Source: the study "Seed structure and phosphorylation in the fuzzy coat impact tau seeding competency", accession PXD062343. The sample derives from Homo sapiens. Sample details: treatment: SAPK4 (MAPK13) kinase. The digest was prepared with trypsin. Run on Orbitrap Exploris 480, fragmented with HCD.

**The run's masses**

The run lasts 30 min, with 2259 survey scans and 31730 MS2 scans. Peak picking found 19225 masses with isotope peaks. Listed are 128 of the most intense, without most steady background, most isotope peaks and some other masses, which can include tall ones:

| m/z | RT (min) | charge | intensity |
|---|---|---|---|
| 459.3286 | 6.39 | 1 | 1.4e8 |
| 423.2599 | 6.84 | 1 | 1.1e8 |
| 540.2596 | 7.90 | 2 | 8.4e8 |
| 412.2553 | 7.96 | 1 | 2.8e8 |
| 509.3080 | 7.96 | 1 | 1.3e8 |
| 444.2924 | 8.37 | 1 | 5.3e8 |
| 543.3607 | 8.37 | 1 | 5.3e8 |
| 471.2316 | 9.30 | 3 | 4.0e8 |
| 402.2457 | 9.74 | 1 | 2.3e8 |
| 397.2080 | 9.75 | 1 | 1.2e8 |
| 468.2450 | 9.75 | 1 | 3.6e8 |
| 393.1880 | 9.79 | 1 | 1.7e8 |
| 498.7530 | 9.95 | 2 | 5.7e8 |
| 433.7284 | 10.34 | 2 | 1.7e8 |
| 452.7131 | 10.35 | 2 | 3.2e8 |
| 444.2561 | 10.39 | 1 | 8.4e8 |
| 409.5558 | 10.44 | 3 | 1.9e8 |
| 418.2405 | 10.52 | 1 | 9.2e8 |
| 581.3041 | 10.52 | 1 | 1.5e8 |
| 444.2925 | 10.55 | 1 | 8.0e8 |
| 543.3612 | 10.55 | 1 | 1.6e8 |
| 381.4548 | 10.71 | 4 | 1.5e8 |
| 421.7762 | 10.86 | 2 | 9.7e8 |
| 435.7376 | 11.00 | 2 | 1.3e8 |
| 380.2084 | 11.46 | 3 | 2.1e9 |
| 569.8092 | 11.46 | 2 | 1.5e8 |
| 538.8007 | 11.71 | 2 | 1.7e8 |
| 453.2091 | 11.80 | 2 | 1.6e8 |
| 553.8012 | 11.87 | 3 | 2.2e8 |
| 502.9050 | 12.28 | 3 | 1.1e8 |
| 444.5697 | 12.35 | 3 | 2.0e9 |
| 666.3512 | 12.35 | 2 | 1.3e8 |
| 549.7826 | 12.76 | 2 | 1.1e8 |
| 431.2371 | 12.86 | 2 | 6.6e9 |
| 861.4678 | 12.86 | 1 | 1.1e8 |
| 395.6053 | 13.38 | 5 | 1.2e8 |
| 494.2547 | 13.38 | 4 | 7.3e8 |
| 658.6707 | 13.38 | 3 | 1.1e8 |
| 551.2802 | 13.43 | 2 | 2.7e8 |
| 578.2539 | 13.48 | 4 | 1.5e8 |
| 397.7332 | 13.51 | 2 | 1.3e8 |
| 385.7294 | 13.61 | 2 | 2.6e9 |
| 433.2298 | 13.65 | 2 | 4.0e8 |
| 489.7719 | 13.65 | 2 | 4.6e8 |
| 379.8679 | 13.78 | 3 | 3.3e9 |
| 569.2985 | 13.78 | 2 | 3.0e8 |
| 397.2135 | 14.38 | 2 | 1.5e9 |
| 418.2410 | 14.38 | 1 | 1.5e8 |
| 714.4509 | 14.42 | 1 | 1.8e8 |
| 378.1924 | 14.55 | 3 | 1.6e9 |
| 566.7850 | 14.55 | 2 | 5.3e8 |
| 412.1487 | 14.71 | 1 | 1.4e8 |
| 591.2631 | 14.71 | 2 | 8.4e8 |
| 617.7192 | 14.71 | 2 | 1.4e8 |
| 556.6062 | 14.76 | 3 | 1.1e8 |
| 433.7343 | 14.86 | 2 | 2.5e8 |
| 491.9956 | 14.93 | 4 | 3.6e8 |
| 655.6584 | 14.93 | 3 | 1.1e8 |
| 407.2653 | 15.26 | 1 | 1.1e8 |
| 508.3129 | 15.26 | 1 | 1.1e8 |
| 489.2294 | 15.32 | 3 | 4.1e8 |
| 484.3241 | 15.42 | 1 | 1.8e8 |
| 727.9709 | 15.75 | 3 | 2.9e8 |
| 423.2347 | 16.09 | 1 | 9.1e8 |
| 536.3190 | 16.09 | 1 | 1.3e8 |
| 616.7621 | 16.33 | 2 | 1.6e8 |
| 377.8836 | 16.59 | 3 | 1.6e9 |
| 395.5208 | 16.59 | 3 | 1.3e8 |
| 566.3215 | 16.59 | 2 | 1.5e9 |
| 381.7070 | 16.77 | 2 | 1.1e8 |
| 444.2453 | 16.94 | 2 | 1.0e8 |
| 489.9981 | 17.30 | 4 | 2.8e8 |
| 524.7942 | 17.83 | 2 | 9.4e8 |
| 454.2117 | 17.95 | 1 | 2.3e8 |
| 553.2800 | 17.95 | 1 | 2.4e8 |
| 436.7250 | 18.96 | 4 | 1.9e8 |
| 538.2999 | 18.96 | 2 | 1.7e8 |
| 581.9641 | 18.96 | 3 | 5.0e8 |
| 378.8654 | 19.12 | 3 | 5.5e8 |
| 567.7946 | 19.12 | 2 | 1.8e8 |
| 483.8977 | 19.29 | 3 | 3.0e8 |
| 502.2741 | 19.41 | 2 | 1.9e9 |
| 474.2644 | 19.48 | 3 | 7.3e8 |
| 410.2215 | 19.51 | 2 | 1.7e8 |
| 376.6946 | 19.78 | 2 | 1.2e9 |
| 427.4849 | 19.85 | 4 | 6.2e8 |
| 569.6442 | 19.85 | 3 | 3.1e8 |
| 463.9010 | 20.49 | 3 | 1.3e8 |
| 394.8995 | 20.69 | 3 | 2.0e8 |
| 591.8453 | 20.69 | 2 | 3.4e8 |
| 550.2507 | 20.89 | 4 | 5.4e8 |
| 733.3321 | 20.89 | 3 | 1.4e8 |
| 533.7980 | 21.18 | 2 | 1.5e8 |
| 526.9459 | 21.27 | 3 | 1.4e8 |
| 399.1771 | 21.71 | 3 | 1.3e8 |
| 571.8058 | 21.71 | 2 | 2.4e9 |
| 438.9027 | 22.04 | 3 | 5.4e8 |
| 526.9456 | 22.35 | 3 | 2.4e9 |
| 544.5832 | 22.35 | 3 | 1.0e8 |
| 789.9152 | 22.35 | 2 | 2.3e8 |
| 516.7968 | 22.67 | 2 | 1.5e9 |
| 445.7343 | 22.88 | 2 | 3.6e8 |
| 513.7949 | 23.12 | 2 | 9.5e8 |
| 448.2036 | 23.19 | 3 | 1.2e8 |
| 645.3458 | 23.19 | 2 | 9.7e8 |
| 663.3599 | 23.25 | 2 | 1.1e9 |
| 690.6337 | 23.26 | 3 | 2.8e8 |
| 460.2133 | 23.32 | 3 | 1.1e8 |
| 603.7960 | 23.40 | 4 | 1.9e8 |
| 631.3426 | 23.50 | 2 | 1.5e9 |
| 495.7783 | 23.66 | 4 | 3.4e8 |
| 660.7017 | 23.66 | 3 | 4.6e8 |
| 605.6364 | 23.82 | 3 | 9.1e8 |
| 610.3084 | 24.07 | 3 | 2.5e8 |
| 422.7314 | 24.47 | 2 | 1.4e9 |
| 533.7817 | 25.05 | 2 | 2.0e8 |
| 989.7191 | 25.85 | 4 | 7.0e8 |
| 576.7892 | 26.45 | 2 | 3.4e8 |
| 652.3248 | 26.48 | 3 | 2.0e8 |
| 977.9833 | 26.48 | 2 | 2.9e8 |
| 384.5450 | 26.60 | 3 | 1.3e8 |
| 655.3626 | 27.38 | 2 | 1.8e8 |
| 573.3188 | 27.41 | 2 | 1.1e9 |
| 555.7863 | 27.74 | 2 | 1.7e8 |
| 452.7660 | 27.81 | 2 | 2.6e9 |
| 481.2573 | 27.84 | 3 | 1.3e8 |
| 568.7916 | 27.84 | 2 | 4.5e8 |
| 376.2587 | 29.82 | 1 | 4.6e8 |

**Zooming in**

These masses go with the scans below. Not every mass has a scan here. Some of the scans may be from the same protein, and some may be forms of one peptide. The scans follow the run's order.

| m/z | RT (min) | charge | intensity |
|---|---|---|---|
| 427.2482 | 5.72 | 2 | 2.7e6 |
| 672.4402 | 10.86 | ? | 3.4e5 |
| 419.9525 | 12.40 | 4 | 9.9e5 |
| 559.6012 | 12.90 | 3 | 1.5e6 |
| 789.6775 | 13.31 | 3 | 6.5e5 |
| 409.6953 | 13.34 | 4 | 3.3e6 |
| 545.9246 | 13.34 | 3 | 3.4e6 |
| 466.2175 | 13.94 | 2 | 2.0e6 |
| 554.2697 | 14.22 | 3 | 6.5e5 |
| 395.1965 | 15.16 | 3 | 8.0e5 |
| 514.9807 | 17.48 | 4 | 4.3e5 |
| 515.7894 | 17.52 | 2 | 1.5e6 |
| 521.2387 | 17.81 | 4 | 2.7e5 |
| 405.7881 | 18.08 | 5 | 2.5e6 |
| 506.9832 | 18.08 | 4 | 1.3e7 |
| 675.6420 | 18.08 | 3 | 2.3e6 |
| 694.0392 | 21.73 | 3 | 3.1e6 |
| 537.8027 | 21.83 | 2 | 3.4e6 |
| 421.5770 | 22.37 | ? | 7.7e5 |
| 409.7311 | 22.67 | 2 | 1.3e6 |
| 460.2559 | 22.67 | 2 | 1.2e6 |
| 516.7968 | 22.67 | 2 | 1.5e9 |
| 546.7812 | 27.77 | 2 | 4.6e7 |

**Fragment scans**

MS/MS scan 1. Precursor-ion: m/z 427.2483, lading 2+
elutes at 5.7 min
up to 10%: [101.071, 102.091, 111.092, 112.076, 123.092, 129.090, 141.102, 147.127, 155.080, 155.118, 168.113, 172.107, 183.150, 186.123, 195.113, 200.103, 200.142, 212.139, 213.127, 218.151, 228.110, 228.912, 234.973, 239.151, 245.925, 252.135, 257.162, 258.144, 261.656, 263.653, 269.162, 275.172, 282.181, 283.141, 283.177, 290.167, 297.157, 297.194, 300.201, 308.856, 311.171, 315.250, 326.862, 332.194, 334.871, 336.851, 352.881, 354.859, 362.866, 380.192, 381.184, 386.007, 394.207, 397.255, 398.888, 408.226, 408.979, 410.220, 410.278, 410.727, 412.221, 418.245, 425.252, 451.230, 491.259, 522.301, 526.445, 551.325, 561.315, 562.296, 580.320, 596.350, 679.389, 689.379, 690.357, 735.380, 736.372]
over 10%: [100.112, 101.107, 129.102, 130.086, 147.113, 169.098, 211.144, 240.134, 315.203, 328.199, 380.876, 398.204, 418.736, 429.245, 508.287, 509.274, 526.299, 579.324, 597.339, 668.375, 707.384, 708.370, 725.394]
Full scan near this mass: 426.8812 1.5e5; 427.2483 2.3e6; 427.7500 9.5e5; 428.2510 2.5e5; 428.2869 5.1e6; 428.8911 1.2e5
Leading candidate: KGAVHDVK
Reliability: 0.90
Also possible: none
Peak identities:
| m/z | ion |
|---|---|
| 101.107 | a(1) |
| 129.102 | y(1)-H2O |
| 130.086 | y(1)-NH3 |
| 147.113 | y(1) |
| 168.113 | b(2)-H2O |
| 169.098 | b(2)-NH3 |
| 186.123 | b(2) |
| 239.151 | b(3)-H2O |
| 240.134 | b(3)-NH3 |
| 257.162 | b(3) |
| 290.167 | y(5)-H2O 2+ |
| 418.245 | parent-H2O 2+ |
| 418.736 | parent-NH3 2+ |
| 451.230 | int. VHDV |
| 579.324 | y(5)-H2O |
| 580.320 | y(5)-NH3 |
| 597.339 | y(5) |
| 668.375 | y(6) |
| 679.389 | a(7) |
| 689.379 | b(7)-H2O |
| 690.357 | b(7)-NH3 |
| 707.384 | b(7) |
| 708.370 | y(7)-NH3 |
| 725.394 | y(7) |

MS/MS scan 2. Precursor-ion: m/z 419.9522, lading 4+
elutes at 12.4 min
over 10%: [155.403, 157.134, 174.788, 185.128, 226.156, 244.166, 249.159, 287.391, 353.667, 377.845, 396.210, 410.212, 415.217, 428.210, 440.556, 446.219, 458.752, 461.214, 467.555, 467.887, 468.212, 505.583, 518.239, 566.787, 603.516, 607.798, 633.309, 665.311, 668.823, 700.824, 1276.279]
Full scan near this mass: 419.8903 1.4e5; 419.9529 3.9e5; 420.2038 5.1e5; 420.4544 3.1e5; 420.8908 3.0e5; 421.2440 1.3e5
Leading candidate: YIADKH[Carbamidomethyl]NM[Oxidation]LGGC[Carbamidomethyl]PK
Reliability: 0.15
Also possible: YIADK[Carbamidomethyl]HNM[Oxidation]LGGC[Carbamidomethyl]PK 0.10; YIAD[Carbamidomethyl]KHNM[Oxidation]LGGC[Carbamidomethyl]PK 0.10
Peak identities, assuming the first:
| m/z | ion |
|---|---|
| 157.134 | int. IA-CO |
| 185.128 | int. IA |
| 226.156 | y(2)-H2O |
| 244.166 | y(2) |
| 249.159 | a(2) |
| 461.214 | y(4) |
| 467.555 | y(12) 3+ |
| 467.887 | y(12) 3+ M+1 |
| 518.239 | y(5) |
| 607.798 | y(10) 2+ |
| 633.309 | y(11)-CH4SO 2+ |
| 665.311 | y(11) 2+ |
| 668.823 | y(12)-CH4SO 2+ |
| 700.824 | y(12) 2+ |

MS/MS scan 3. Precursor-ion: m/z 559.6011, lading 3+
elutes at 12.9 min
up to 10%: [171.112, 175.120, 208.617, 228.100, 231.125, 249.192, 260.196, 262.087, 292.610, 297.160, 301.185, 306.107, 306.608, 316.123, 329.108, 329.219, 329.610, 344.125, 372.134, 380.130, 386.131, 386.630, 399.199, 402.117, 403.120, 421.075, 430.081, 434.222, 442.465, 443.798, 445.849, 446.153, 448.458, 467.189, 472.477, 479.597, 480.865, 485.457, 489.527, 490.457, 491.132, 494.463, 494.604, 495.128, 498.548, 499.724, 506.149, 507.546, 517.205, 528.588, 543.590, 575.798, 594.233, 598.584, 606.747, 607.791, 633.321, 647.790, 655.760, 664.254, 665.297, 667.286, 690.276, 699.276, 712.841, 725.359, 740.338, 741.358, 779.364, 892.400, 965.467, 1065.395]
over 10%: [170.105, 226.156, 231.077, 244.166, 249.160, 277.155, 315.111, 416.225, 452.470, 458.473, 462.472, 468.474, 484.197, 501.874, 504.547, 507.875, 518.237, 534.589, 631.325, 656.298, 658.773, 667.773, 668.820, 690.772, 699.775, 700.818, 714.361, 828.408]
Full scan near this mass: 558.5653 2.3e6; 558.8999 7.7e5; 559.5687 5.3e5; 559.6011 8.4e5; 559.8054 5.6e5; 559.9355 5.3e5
Leading candidate: YIADKH[Carbamidomethyl]NM[Oxidation]LGGC[Carbamidomethyl]PK
Reliability: 0.45
Also possible: YIADK[Carbamidomethyl]HNM[Oxidation]LGGC[Carbamidomethyl]PK 0.25
Peak identities, assuming the first:
| m/z | ion |
|---|---|
| 226.156 | y(2)-H2O |
| 244.166 | y(2) |
| 249.160 | a(2) |
| 277.155 | b(2) |
| 315.111 | int. GC[Carbamidomethyl]P |
| 372.134 | int. GGC[Carbamidomethyl]P |
| 518.237 | y(5) |
| 607.791 | y(10) 2+ |
| 631.325 | y(6) |
| 656.298 | y(11)-H2O 2+ |
| 665.297 | y(11) 2+ |
| 668.820 | y(12)-CH4SO 2+ |
| 700.818 | y(12) 2+ |
| 714.361 | y(7)-CH4SO |
| 828.408 | y(8)-CH4SO |
| 892.400 | y(8) |

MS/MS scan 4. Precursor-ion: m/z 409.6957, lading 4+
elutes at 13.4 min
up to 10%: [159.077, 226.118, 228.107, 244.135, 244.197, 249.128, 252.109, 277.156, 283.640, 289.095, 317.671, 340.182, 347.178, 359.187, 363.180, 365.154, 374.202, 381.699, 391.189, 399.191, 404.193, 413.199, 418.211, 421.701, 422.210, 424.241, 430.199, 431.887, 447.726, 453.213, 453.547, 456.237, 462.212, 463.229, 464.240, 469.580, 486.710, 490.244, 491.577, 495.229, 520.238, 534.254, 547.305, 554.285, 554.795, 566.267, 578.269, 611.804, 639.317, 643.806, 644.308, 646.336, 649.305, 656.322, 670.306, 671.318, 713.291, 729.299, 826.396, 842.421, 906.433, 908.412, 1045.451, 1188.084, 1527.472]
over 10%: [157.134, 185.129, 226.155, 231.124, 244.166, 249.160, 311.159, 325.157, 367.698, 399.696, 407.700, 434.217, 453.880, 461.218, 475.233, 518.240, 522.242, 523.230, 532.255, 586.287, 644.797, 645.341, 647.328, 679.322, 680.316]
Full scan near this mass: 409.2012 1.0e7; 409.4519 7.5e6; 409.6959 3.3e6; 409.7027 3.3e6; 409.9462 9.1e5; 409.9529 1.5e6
Leading candidate: YIADKHNM[Dioxidation]LGGC[Carbamidomethyl]PK
Reliability: 0.90
Also possible: none
Peak identities:
| m/z | ion |
|---|---|
| 226.155 | y(2)-H2O |
| 244.166 | y(2) |
| 249.160 | a(2) |
| 277.156 | b(2) |
| 404.193 | y(3) |
| 413.199 | b(7)-NH3 2+ |
| 430.199 | y(11) 3+ |
| 453.880 | y(12) 3+ |
| 461.218 | y(4) |
| 491.577 | y(13) 3+ |
| 518.240 | y(5) |
| 523.230 | y(9) 2+ |
| 644.797 | y(11) 2+ |
| 671.318 | y(12)-H2O 2+ |
| 680.316 | y(12) 2+ |
| 842.421 | b(7) |
| 908.412 | y(8) |
| 1045.451 | y(9) |

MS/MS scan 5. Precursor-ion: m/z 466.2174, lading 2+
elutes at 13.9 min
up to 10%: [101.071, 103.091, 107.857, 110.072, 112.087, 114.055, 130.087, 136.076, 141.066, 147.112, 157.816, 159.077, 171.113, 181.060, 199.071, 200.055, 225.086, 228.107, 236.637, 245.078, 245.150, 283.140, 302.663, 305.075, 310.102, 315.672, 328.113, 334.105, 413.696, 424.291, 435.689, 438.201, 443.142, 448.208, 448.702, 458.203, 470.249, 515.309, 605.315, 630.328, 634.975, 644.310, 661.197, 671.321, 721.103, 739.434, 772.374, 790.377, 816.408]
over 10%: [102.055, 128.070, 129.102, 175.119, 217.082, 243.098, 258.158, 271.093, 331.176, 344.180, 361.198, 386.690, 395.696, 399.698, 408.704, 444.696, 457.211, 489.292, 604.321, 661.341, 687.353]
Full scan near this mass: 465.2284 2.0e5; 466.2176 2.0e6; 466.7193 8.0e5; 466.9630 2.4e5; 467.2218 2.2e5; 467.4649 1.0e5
Leading candidate: [Delta:H(2)C(2)]-DEGDKWR
Reliability: 0.80
Also possible: none
Peak identities:
| m/z | ion |
|---|---|
| 102.055 | immonium E |
| 112.087 | immonium R-NH3 |
| 114.055 | a(1) |
| 175.119 | y(1) |
| 243.098 | a(2) |
| 271.093 | b(2) |
| 302.663 | y(4) 2+ |
| 310.102 | b(3)-H2O |
| 328.113 | b(3) |
| 331.176 | y(5) 2+ |
| 361.198 | y(2) |
| 386.690 | y(6)-H2O 2+ |
| 395.696 | y(6) 2+ |
| 443.142 | b(4) |
| 457.211 | parent-H2O 2+ |
| 489.292 | y(3) |
| 604.321 | y(4) |
| 644.310 | y(5)-NH3 |
| 661.341 | y(5) |
| 772.374 | y(6)-H2O |
| 790.377 | y(6) |

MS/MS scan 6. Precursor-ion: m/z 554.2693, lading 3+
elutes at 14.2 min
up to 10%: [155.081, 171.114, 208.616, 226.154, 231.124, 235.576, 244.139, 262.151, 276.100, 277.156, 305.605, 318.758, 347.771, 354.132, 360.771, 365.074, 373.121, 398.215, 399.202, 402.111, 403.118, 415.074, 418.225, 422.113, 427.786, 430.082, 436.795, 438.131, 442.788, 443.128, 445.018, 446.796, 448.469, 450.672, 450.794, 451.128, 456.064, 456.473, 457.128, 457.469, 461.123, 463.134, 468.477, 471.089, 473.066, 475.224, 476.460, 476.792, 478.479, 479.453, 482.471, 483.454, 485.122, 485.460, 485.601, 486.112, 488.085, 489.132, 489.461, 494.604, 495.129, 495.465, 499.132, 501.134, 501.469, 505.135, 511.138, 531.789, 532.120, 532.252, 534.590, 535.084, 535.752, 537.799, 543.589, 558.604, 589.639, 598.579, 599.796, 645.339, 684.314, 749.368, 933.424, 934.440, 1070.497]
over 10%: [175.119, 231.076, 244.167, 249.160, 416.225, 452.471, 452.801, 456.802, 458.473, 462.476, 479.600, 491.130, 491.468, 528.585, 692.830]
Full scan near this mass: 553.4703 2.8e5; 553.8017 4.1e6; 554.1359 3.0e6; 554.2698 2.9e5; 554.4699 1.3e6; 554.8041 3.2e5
Leading candidate: YIADKHNM[Carbamidomethyl]LGGC[Carbamidomethyl]PK
Reliability: 0.35
Also possible: none
Peak identities:
| m/z | ion |
|---|---|
| 226.154 | y(2)-H2O |
| 244.167 | y(2) |
| 249.160 | a(2) |
| 277.156 | b(2) |
| 535.752 | y(9) 2+ |
| 599.796 | y(10) 2+ |
| 684.314 | y(12)-NH3 2+ |
| 692.830 | y(12) 2+ |
| 749.368 | y(13) 2+ |
| 933.424 | y(8) |
| 1070.497 | y(9) |

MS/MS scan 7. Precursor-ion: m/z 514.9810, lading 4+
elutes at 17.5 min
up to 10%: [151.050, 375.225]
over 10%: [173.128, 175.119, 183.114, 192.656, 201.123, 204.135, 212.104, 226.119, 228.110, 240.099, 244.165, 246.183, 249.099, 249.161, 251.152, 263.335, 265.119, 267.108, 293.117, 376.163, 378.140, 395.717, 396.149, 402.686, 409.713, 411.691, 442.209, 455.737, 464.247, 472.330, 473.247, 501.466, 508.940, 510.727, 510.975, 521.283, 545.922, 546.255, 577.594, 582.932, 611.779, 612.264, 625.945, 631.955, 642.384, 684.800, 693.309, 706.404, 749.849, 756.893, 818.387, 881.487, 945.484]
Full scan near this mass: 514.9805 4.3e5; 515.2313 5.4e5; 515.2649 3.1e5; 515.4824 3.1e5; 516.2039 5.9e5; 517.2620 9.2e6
Leading candidate: YEEHLYERDEGDKW[Dioxidation]R
Reliability: 0.90
Also possible: none
Peak identities:
| m/z | ion |
|---|---|
| 175.119 | y(1) |
| 265.119 | a(2) |
| 293.117 | b(2) |
| 376.163 | y(2)-NH3 |
| 378.140 | int. EEH-H2O |
| 396.149 | int. EEH |
| 402.686 | y(6)-H2O 2+ |
| 411.691 | y(6) 2+ |
| 510.727 | parent-NH3 4+ |
| 510.975 | parent-NH3 4+ M+1 |
| 521.283 | y(3) |
| 545.922 | y(12) 3+ |
| 546.255 | y(12) 3+ M+1 |
| 611.779 | y(9) 2+ |
| 631.955 | y(14) 3+ |
| 684.800 | y(10)-NH3 2+ |
| 693.309 | y(10) 2+ |
| 749.849 | y(11) 2+ |
| 818.387 | y(12) 2+ |

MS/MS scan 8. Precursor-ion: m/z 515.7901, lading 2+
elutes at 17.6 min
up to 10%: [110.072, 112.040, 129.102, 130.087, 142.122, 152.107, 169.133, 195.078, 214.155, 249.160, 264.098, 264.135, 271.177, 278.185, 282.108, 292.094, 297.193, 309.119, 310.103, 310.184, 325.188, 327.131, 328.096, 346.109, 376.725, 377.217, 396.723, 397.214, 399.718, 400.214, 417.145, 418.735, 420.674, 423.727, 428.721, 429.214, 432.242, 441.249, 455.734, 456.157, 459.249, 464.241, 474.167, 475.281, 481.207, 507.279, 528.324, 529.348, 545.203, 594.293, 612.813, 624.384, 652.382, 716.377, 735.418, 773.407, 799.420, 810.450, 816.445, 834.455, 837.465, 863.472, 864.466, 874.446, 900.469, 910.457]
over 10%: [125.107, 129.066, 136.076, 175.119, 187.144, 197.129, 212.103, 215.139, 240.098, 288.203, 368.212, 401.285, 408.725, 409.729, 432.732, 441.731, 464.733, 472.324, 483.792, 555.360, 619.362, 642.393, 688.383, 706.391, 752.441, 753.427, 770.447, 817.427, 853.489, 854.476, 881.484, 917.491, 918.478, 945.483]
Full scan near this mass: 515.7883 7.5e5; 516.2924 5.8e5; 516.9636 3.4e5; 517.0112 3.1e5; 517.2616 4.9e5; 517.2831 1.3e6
Leading candidate: LT[Dehydrated]QSM[Oxidation]AIIR
Reliability: 0.90
Also possible: none
Peak identities:
| m/z | ion |
|---|---|
| 169.133 | a(2) |
| 175.119 | y(1) |
| 197.129 | b(2) |
| 271.177 | y(2)-NH3 |
| 278.185 | y(5)-CH4SO 2+ |
| 288.203 | y(2) |
| 297.193 | a(3) |
| 310.184 | y(5) 2+ |
| 325.188 | b(3) |
| 401.285 | y(3) |
| 408.725 | y(7)-H2O 2+ |
| 459.249 | y(8) 2+ |
| 472.324 | y(4) |
| 483.792 | parent-CH4SO 2+ |
| 507.279 | parent-NH3 2+ |
| 555.360 | y(5)-CH4SO |
| 619.362 | y(5) |
| 642.393 | y(6)-CH4SO |
| 688.383 | y(6)-H2O |
| 706.391 | y(6) |
| 816.445 | y(7)-H2O |
| 817.427 | y(7)-NH3 |
| 834.455 | y(7) |
| 853.489 | y(8)-CH4SO |
| 900.469 | y(8)-NH3 |
| 917.491 | y(8) |

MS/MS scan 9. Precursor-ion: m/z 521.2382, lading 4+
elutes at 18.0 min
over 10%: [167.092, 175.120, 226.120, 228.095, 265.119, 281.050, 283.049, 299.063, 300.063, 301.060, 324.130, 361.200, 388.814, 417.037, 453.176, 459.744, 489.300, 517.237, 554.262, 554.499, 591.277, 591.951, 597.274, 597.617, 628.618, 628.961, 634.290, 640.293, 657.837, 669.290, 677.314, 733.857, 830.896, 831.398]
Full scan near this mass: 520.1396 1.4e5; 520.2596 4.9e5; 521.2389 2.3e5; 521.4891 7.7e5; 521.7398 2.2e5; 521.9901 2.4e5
Leading candidate: YEEH[Carbamidomethyl]LYERDEGDKWR
Reliability: 0.45
Also possible: [Carbamidomethyl]-YEEHLYERDEGDKWR 0.10; YE[Carbamidomethyl]EHLYERDEGDKWR 0.10; YEE[Carbamidomethyl]HLYERDEGDKWR 0.10
Peak identities, assuming the first:
| m/z | ion |
|---|---|
| 175.120 | y(1) |
| 265.119 | a(2) |
| 324.130 | int. EH[Carbamidomethyl] |
| 361.200 | y(2) |
| 453.176 | int. EEH[Carbamidomethyl] |
| 489.300 | y(3) |
| 554.262 | y(12) 3+ |
| 597.274 | y(13) 3+ |
| 640.293 | y(14) 3+ |
| 677.314 | y(10) 2+ |
| 733.857 | y(11) 2+ |
| 830.896 | y(12) 2+ |
| 831.398 | y(12) 2+ M+1 |

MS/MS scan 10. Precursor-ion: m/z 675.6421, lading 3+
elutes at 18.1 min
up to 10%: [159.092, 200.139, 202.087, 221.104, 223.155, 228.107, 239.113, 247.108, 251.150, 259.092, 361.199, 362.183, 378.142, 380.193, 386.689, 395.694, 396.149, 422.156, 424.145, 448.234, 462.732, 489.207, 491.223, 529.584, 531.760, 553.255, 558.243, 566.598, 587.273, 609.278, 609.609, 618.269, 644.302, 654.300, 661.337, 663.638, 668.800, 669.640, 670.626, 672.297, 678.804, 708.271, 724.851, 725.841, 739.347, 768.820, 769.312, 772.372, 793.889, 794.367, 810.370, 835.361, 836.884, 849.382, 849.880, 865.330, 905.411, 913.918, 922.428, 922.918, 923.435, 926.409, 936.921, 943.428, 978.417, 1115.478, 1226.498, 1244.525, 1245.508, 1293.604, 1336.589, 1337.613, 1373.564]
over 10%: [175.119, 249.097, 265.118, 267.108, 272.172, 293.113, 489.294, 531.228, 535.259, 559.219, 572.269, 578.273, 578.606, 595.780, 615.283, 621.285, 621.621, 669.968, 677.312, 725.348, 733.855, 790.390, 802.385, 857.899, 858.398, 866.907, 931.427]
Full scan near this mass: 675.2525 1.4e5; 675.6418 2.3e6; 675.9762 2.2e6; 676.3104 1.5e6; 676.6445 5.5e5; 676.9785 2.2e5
Relative to scan 7, this peptide measures about 31.99 Da lighter. Shared peaks include scan 7's b(2) and y(1). Moved by the same mass, divided by the ion's charge: that scan's y(3) to 489.294, y(6) 2+ to 395.694, y(9) 2+ to 595.780, y(10) 2+ to 677.312, y(11) 2+ to 733.855.
Leading candidate: YEEHLYERDEGDKWR
Reliability: 0.99
Also possible: none
Peak identities:
| m/z | ion |
|---|---|
| 159.092 | immonium W |
| 175.119 | y(1) |
| 223.155 | int. HL-CO |
| 239.113 | int. EH-CO |
| 249.097 | int. EH-H2O |
| 251.150 | int. HL |
| 259.092 | int. EE |
| 265.118 | a(2) |
| 267.108 | int. EH |
| 293.113 | b(2) |
| 361.199 | y(2) |
| 362.183 | int. EHL-H2O |
| 378.142 | int. EEH-H2O |
| 380.193 | int. EHL |
| 386.689 | y(6)-H2O 2+ |
| 395.694 | y(6) 2+ |
| 396.149 | int. EEH |
| 422.156 | b(3) |
| 489.294 | y(3) |
| 535.259 | y(12) 3+ |
| 559.219 | b(4) |
| 578.273 | y(13) 3+ |
| 578.606 | y(13) 3+ M+1 |
| 587.273 | y(9)-NH3 2+ |
| 595.780 | y(9) 2+ |
| 618.269 | b(9) 2+ |
| 621.285 | y(14) 3+ |
| 621.621 | y(14) 3+ M+1 |
| 644.302 | a(5) |
| 661.337 | y(5) |
| 668.800 | y(10)-NH3 2+ |
| 669.640 | parent-H2O 3+ |
| 669.968 | parent-NH3 3+ |
| 672.297 | b(5) |
| 677.312 | y(10) 2+ |
| 724.851 | y(11)-H2O 2+ |
| 725.348 | y(11)-NH3 2+ |
| 733.855 | y(11) 2+ |
| 768.820 | b(12) 2+ |
| 772.372 | y(6)-H2O |
| 790.390 | y(6) |
| 802.385 | y(12) 2+ |
| 835.361 | b(6) |
| 857.899 | y(13)-H2O 2+ |
| 858.398 | y(13)-NH3 2+ |
| 866.907 | y(13) 2+ |
| 905.411 | y(7) |
| 922.428 | y(14)-H2O 2+ |
| 922.918 | y(14)-NH3 2+ |
| 931.427 | y(14) 2+ |
| 1336.589 | y(10)-NH3 |

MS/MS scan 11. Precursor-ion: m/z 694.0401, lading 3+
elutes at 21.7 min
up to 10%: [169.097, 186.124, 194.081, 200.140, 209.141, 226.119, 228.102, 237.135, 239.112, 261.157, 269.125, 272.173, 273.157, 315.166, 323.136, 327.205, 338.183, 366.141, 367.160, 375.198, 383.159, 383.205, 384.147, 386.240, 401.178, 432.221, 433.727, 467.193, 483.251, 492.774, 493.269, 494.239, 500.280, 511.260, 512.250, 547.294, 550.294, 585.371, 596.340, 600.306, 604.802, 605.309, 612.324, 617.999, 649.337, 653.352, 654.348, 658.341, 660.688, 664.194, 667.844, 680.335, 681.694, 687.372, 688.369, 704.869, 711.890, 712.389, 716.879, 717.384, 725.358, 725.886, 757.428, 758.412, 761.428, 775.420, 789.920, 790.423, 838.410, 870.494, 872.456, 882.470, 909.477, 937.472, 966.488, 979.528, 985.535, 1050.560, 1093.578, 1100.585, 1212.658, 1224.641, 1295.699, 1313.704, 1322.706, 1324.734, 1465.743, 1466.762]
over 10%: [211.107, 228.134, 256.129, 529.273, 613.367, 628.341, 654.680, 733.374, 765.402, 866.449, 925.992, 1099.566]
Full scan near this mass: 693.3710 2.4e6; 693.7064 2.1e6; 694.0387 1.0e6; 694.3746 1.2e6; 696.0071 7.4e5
Leading candidate: none found

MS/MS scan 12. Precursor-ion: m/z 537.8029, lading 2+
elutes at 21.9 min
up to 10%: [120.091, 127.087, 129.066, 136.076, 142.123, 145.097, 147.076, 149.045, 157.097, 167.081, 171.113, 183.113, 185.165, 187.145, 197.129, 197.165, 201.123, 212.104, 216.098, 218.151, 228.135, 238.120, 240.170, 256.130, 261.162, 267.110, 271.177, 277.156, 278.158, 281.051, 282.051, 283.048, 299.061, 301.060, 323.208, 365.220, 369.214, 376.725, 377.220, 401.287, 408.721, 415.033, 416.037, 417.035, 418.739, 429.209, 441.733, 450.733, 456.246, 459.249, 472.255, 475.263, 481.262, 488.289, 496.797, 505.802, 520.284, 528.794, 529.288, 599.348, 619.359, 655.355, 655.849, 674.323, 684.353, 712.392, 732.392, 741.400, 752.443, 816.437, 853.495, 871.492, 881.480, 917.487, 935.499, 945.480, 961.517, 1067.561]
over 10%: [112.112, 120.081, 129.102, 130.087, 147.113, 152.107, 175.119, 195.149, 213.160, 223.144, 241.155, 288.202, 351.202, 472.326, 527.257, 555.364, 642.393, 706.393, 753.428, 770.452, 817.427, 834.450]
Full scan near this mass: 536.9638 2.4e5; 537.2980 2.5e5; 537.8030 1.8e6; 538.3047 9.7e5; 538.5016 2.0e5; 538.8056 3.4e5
Relative to scan 8, the neutral mass is about 44.03 Da heavier. The peaks in common include scan 8's y(1), y(2), y(3), y(4), y(5), y(6) and y(7). Moved by the same mass: that scan's b(2) to 241.155, b(3) to 369.214.
Leading candidate: [Delta:H(2)C(2)]-LTQSM[Oxidation]AIIR
Reliability: 0.85
Also possible: none
Peak identities:
| m/z | ion |
|---|---|
| 112.112 | a(1) |
| 175.119 | y(1) |
| 213.160 | a(2) |
| 216.098 | int. QS |
| 223.144 | b(2)-H2O |
| 241.155 | b(2) |
| 271.177 | y(2)-NH3 |
| 288.202 | y(2) |
| 351.202 | b(3)-H2O |
| 369.214 | b(3) |
| 401.287 | y(3) |
| 408.721 | y(7)-H2O 2+ |
| 456.246 | b(4) |
| 459.249 | y(8)-H2O 2+ |
| 472.326 | y(4) |
| 505.802 | parent-CH4SO 2+ |
| 528.794 | parent-H2O 2+ |
| 529.288 | parent-NH3 2+ |
| 555.364 | y(5)-CH4SO |
| 619.359 | y(5) |
| 642.393 | y(6)-CH4SO |
| 674.323 | b(6) |
| 706.393 | y(6) |
| 770.452 | y(7)-CH4SO |
| 816.437 | y(7)-H2O |
| 817.427 | y(7)-NH3 |
| 834.450 | y(7) |
| 917.487 | y(8)-H2O |
| 935.499 | y(8) |

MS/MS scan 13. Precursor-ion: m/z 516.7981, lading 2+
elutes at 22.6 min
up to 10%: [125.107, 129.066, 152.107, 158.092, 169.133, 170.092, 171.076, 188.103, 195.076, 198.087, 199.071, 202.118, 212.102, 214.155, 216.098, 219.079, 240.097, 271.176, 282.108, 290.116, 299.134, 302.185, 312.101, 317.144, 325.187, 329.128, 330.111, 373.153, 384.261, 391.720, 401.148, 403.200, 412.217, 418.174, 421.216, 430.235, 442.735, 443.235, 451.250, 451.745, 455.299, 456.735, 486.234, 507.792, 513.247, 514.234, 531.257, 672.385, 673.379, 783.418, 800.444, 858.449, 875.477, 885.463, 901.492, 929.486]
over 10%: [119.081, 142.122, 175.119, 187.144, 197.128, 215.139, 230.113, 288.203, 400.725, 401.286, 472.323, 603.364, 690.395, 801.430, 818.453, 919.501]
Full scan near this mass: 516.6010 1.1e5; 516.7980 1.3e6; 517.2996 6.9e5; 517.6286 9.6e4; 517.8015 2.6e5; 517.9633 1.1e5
Compared with scan 8, the neutral mass is about 2.02 Da heavier. Recurring here: that scan's y(1), y(2), y(3) and y(4). Moved by the same mass: that scan's y(8) to 919.501.
Leading candidate: LTQSMAIIR
Reliability: 0.99
Also possible: none
Peak identities:
| m/z | ion |
|---|---|
| 158.092 | y(1)-NH3 |
| 175.119 | y(1) |
| 187.144 | a(2) |
| 188.103 | int. QS-CO |
| 197.128 | b(2)-H2O |
| 198.087 | int. QS-H2O |
| 202.118 | int. TQ-CO |
| 212.102 | int. TQ-H2O |
| 215.139 | b(2) |
| 216.098 | int. QS |
| 219.079 | int. SM |
| 230.113 | int. TQ |
| 271.176 | y(2)-NH3 |
| 288.203 | y(2) |
| 290.116 | int. SMA |
| 299.134 | int. TQS-H2O |
| 302.185 | y(5) 2+ |
| 317.144 | int. TQS |
| 325.187 | b(3)-H2O |
| 384.261 | y(3)-NH3 |
| 400.725 | y(7)-H2O 2+ |
| 401.286 | y(3) |
| 403.200 | int. SMAI |
| 412.217 | b(4)-H2O |
| 418.174 | int. QSMA |
| 451.250 | y(8)-H2O 2+ |
| 451.745 | y(8)-NH3 2+ |
| 455.299 | y(4)-NH3 |
| 472.323 | y(4) |
| 507.792 | parent-H2O 2+ |
| 603.364 | y(5) |
| 672.385 | y(6)-H2O |
| 690.395 | y(6) |
| 800.444 | y(7)-H2O |
| 801.430 | y(7)-NH3 |
| 818.453 | y(7) |
| 901.492 | y(8)-H2O |
| 919.501 | y(8) |

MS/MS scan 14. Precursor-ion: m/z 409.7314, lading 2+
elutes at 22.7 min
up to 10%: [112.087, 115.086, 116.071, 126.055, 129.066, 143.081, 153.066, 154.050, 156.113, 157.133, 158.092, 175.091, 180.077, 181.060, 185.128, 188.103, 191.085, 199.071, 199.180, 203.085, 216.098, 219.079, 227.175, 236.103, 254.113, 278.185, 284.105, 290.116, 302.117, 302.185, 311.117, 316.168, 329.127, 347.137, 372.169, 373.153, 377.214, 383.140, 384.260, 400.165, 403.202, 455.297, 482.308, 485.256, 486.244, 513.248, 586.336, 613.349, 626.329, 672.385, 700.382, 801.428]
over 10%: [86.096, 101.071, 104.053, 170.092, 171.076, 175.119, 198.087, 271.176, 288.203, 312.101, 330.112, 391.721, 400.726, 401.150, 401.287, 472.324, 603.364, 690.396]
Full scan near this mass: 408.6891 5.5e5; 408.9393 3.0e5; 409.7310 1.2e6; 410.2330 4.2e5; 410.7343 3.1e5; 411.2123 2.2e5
Against scan 13, this peptide measures about 214.13 Da lighter. The two peak together, so the shorter may have broken off the longer in the ion source. Recurring here: scan 13's y(1), y(2), y(3), y(4), y(5), y(5) 2+ and y(6).
Leading candidate: QSMAIIR
Reliability: 0.99
Also possible: none
Peak identities:
| m/z | ion |
|---|---|
| 86.096 | immonium L/I |
| 101.071 | a(1) |
| 104.053 | immonium M |
| 112.087 | immonium R-NH3 |
| 157.133 | int. AI-CO |
| 158.092 | y(1)-NH3 |
| 175.091 | int. MA-CO |
| 175.119 | y(1) |
| 185.128 | int. AI |
| 188.103 | a(2) |
| 191.085 | int. SM-CO |
| 198.087 | b(2)-H2O |
| 199.071 | b(2)-NH3 |
| 199.180 | int. II-CO |
| 203.085 | int. MA |
| 216.098 | b(2) |
| 219.079 | int. SM |
| 227.175 | int. II |
| 271.176 | y(2)-NH3 |
| 288.203 | y(2) |
| 290.116 | int. SMA |
| 302.185 | y(5) 2+ |
| 316.168 | int. MAI |
| 329.127 | b(3)-H2O |
| 330.112 | b(3)-NH3 |
| 347.137 | b(3) |
| 384.260 | y(3)-NH3 |
| 400.165 | b(4)-H2O |
| 400.726 | parent-H2O 2+ |
| 401.150 | b(4)-NH3 |
| 401.287 | y(3) |
| 403.202 | int. SMAI |
| 455.297 | y(4)-NH3 |
| 472.324 | y(4) |
| 513.248 | b(5)-H2O |
| 586.336 | y(5)-NH3 |
| 603.364 | y(5) |
| 626.329 | b(6)-H2O |
| 672.385 | y(6)-H2O |
| 690.396 | y(6) |

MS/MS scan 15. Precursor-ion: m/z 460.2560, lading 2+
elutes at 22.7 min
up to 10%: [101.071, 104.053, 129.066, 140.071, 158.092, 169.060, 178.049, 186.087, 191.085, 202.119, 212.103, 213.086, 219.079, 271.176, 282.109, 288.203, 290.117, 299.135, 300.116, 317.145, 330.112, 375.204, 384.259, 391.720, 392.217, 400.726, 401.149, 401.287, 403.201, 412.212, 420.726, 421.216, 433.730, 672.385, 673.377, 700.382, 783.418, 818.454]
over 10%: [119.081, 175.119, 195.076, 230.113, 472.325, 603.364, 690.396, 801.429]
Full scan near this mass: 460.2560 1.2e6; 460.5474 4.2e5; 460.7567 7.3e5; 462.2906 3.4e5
Relative to scan 14, this peptide measures about 101.05 Da heavier. The two peak together, so the shorter may have broken off the longer in the ion source. The peaks in common include scan 14's y(1), y(2), y(3), y(4), y(5) and y(6). Moved by the same mass: that scan's b(2) to 317.145 (b(3) here).
Leading candidate: TQSMAIIR
Reliability: 0.99
Also possible: none
Peak identities:
| m/z | ion |
|---|---|
| 101.071 | immonium Q |
| 104.053 | immonium M |
| 158.092 | y(1)-NH3 |
| 175.119 | y(1) |
| 191.085 | int. SM-CO |
| 202.119 | a(2) |
| 212.103 | b(2)-H2O |
| 213.086 | b(2)-NH3 |
| 219.079 | int. SM |
| 230.113 | b(2) |
| 271.176 | y(2)-NH3 |
| 288.203 | y(2) |
| 290.117 | int. SMA |
| 299.135 | b(3)-H2O |
| 300.116 | b(3)-NH3 |
| 317.145 | b(3) |
| 384.259 | y(3)-NH3 |
| 400.726 | y(7)-H2O 2+ |
| 401.287 | y(3) |
| 403.201 | int. SMAI |
| 472.325 | y(4) |
| 603.364 | y(5) |
| 672.385 | y(6)-H2O |
| 673.377 | y(6)-NH3 |
| 690.396 | y(6) |
| 801.429 | y(7)-NH3 |
| 818.454 | y(7) |

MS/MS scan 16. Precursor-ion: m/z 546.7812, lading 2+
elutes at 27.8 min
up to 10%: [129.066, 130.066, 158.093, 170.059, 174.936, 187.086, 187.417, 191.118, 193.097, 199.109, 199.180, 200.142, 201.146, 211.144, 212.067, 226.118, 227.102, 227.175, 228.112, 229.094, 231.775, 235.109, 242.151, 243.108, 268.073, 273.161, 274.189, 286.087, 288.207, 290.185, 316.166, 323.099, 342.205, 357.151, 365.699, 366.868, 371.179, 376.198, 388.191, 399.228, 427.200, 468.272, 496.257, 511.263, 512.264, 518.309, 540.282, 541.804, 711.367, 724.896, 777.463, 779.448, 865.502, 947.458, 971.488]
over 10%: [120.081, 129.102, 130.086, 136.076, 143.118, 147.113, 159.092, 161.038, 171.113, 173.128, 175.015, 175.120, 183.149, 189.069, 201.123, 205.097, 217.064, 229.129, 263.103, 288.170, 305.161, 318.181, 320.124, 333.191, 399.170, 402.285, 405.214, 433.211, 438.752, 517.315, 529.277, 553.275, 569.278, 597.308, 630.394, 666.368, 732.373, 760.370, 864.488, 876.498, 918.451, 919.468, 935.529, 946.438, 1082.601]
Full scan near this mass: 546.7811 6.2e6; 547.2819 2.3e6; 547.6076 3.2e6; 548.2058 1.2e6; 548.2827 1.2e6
Leading candidate: M[Oxidation]S[Dehydrated]PILGYWK
Reliability: 0.90
Also possible: none
Peak identities:
| m/z | ion |
|---|---|
| 129.102 | y(1)-H2O |
| 130.086 | y(1)-NH3 |
| 136.076 | immonium Y |
| 147.113 | y(1) |
| 159.092 | immonium W |
| 189.069 | a(2) |
| 217.064 | b(2) |
| 316.166 | y(2)-NH3 |
| 333.191 | y(2) |
| 427.200 | b(4) |
| 438.752 | y(7) 2+ |
| 496.257 | y(3) |
| 540.282 | b(5) |
| 553.275 | y(4) |
| 597.308 | b(6) |
| 666.368 | y(5) |
| 732.373 | a(7) |
| 760.370 | b(7) |
| 779.448 | y(6) |
| 876.498 | y(7) |
| 918.451 | a(8) |
| 946.438 | b(8) |

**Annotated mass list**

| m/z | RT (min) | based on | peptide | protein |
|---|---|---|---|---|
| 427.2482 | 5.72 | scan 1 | KGAVHDVK | DCD, a contaminant |
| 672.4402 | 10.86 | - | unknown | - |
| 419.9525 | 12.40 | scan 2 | YIADKH[Carbamidomethyl]NM[Oxidation]LGGC[Carbamidomethyl]PK (only a guess) | Glutathione S-transferase class-mu 26 kDa isozyme (P08515), if the peptide is right |
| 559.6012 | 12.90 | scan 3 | YIADKH[Carbamidomethyl]NM[Oxidation]LGGC[Carbamidomethyl]PK (only a guess) | Glutathione S-transferase class-mu 26 kDa isozyme (P08515), if the peptide is right |
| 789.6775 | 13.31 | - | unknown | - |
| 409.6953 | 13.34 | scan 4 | YIADKHNM[Dioxidation]LGGC[Carbamidomethyl]PK | Glutathione S-transferase class-mu 26 kDa isozyme (P08515) |
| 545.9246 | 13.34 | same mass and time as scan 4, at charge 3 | YIADKHNM[Dioxidation]LGGC[Carbamidomethyl]PK | Glutathione S-transferase class-mu 26 kDa isozyme (P08515) |
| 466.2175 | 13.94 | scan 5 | [Delta:H(2)C(2)]-DEGDKWR (uncertain) | Glutathione S-transferase class-mu 26 kDa isozyme (P08515), if the peptide is right |
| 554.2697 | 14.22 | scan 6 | YIADKHNM[Carbamidomethyl]LGGC[Carbamidomethyl]PK (only a guess) | Glutathione S-transferase class-mu 26 kDa isozyme (P08515), if the peptide is right |
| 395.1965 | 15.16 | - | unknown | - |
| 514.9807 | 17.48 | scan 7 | YEEHLYERDEGDKW[Dioxidation]R | Glutathione S-transferase class-mu 26 kDa isozyme (P08515) |
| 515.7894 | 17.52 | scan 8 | LT[Dehydrated]QSM[Oxidation]AIIR | Glutathione S-transferase class-mu 26 kDa isozyme (P08515) |
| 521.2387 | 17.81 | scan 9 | YEEH[Carbamidomethyl]LYERDEGDKWR (only a guess) | Glutathione S-transferase class-mu 26 kDa isozyme (P08515), if the peptide is right |
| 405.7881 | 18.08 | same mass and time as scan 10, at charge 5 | YEEHLYERDEGDKWR | Glutathione S-transferase class-mu 26 kDa isozyme (P08515) |
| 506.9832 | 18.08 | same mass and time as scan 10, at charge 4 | YEEHLYERDEGDKWR | Glutathione S-transferase class-mu 26 kDa isozyme (P08515) |
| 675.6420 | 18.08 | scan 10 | YEEHLYERDEGDKWR | Glutathione S-transferase class-mu 26 kDa isozyme (P08515) |
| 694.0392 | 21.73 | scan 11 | unknown | - |
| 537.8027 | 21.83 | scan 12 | [Delta:H(2)C(2)]-LTQSM[Oxidation]AIIR | Glutathione S-transferase class-mu 26 kDa isozyme (P08515) |
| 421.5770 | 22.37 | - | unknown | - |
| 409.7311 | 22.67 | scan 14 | QSMAIIR | Glutathione S-transferase class-mu 26 kDa isozyme (P08515) |
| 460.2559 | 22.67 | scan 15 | TQSMAIIR | Glutathione S-transferase class-mu 26 kDa isozyme (P08515) |
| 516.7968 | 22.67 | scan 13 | LTQSMAIIR | Glutathione S-transferase class-mu 26 kDa isozyme (P08515) |
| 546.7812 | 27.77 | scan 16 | M[Oxidation]S[Dehydrated]PILGYWK | Glutathione S-transferase class-mu 26 kDa isozyme (P08515) |

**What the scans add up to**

- Scans 4, 7, 8, 10, 12, 13, 14, 15 and 16: 6 peptides of Glutathione S-transferase class-mu 26 kDa isozyme (P08515, Schistosoma japonicum). These scans cover residues 1-9, 28-42 and 65-87 of its 218 residues. Scans 2, 3, 5, 6 and 9 may belong here too.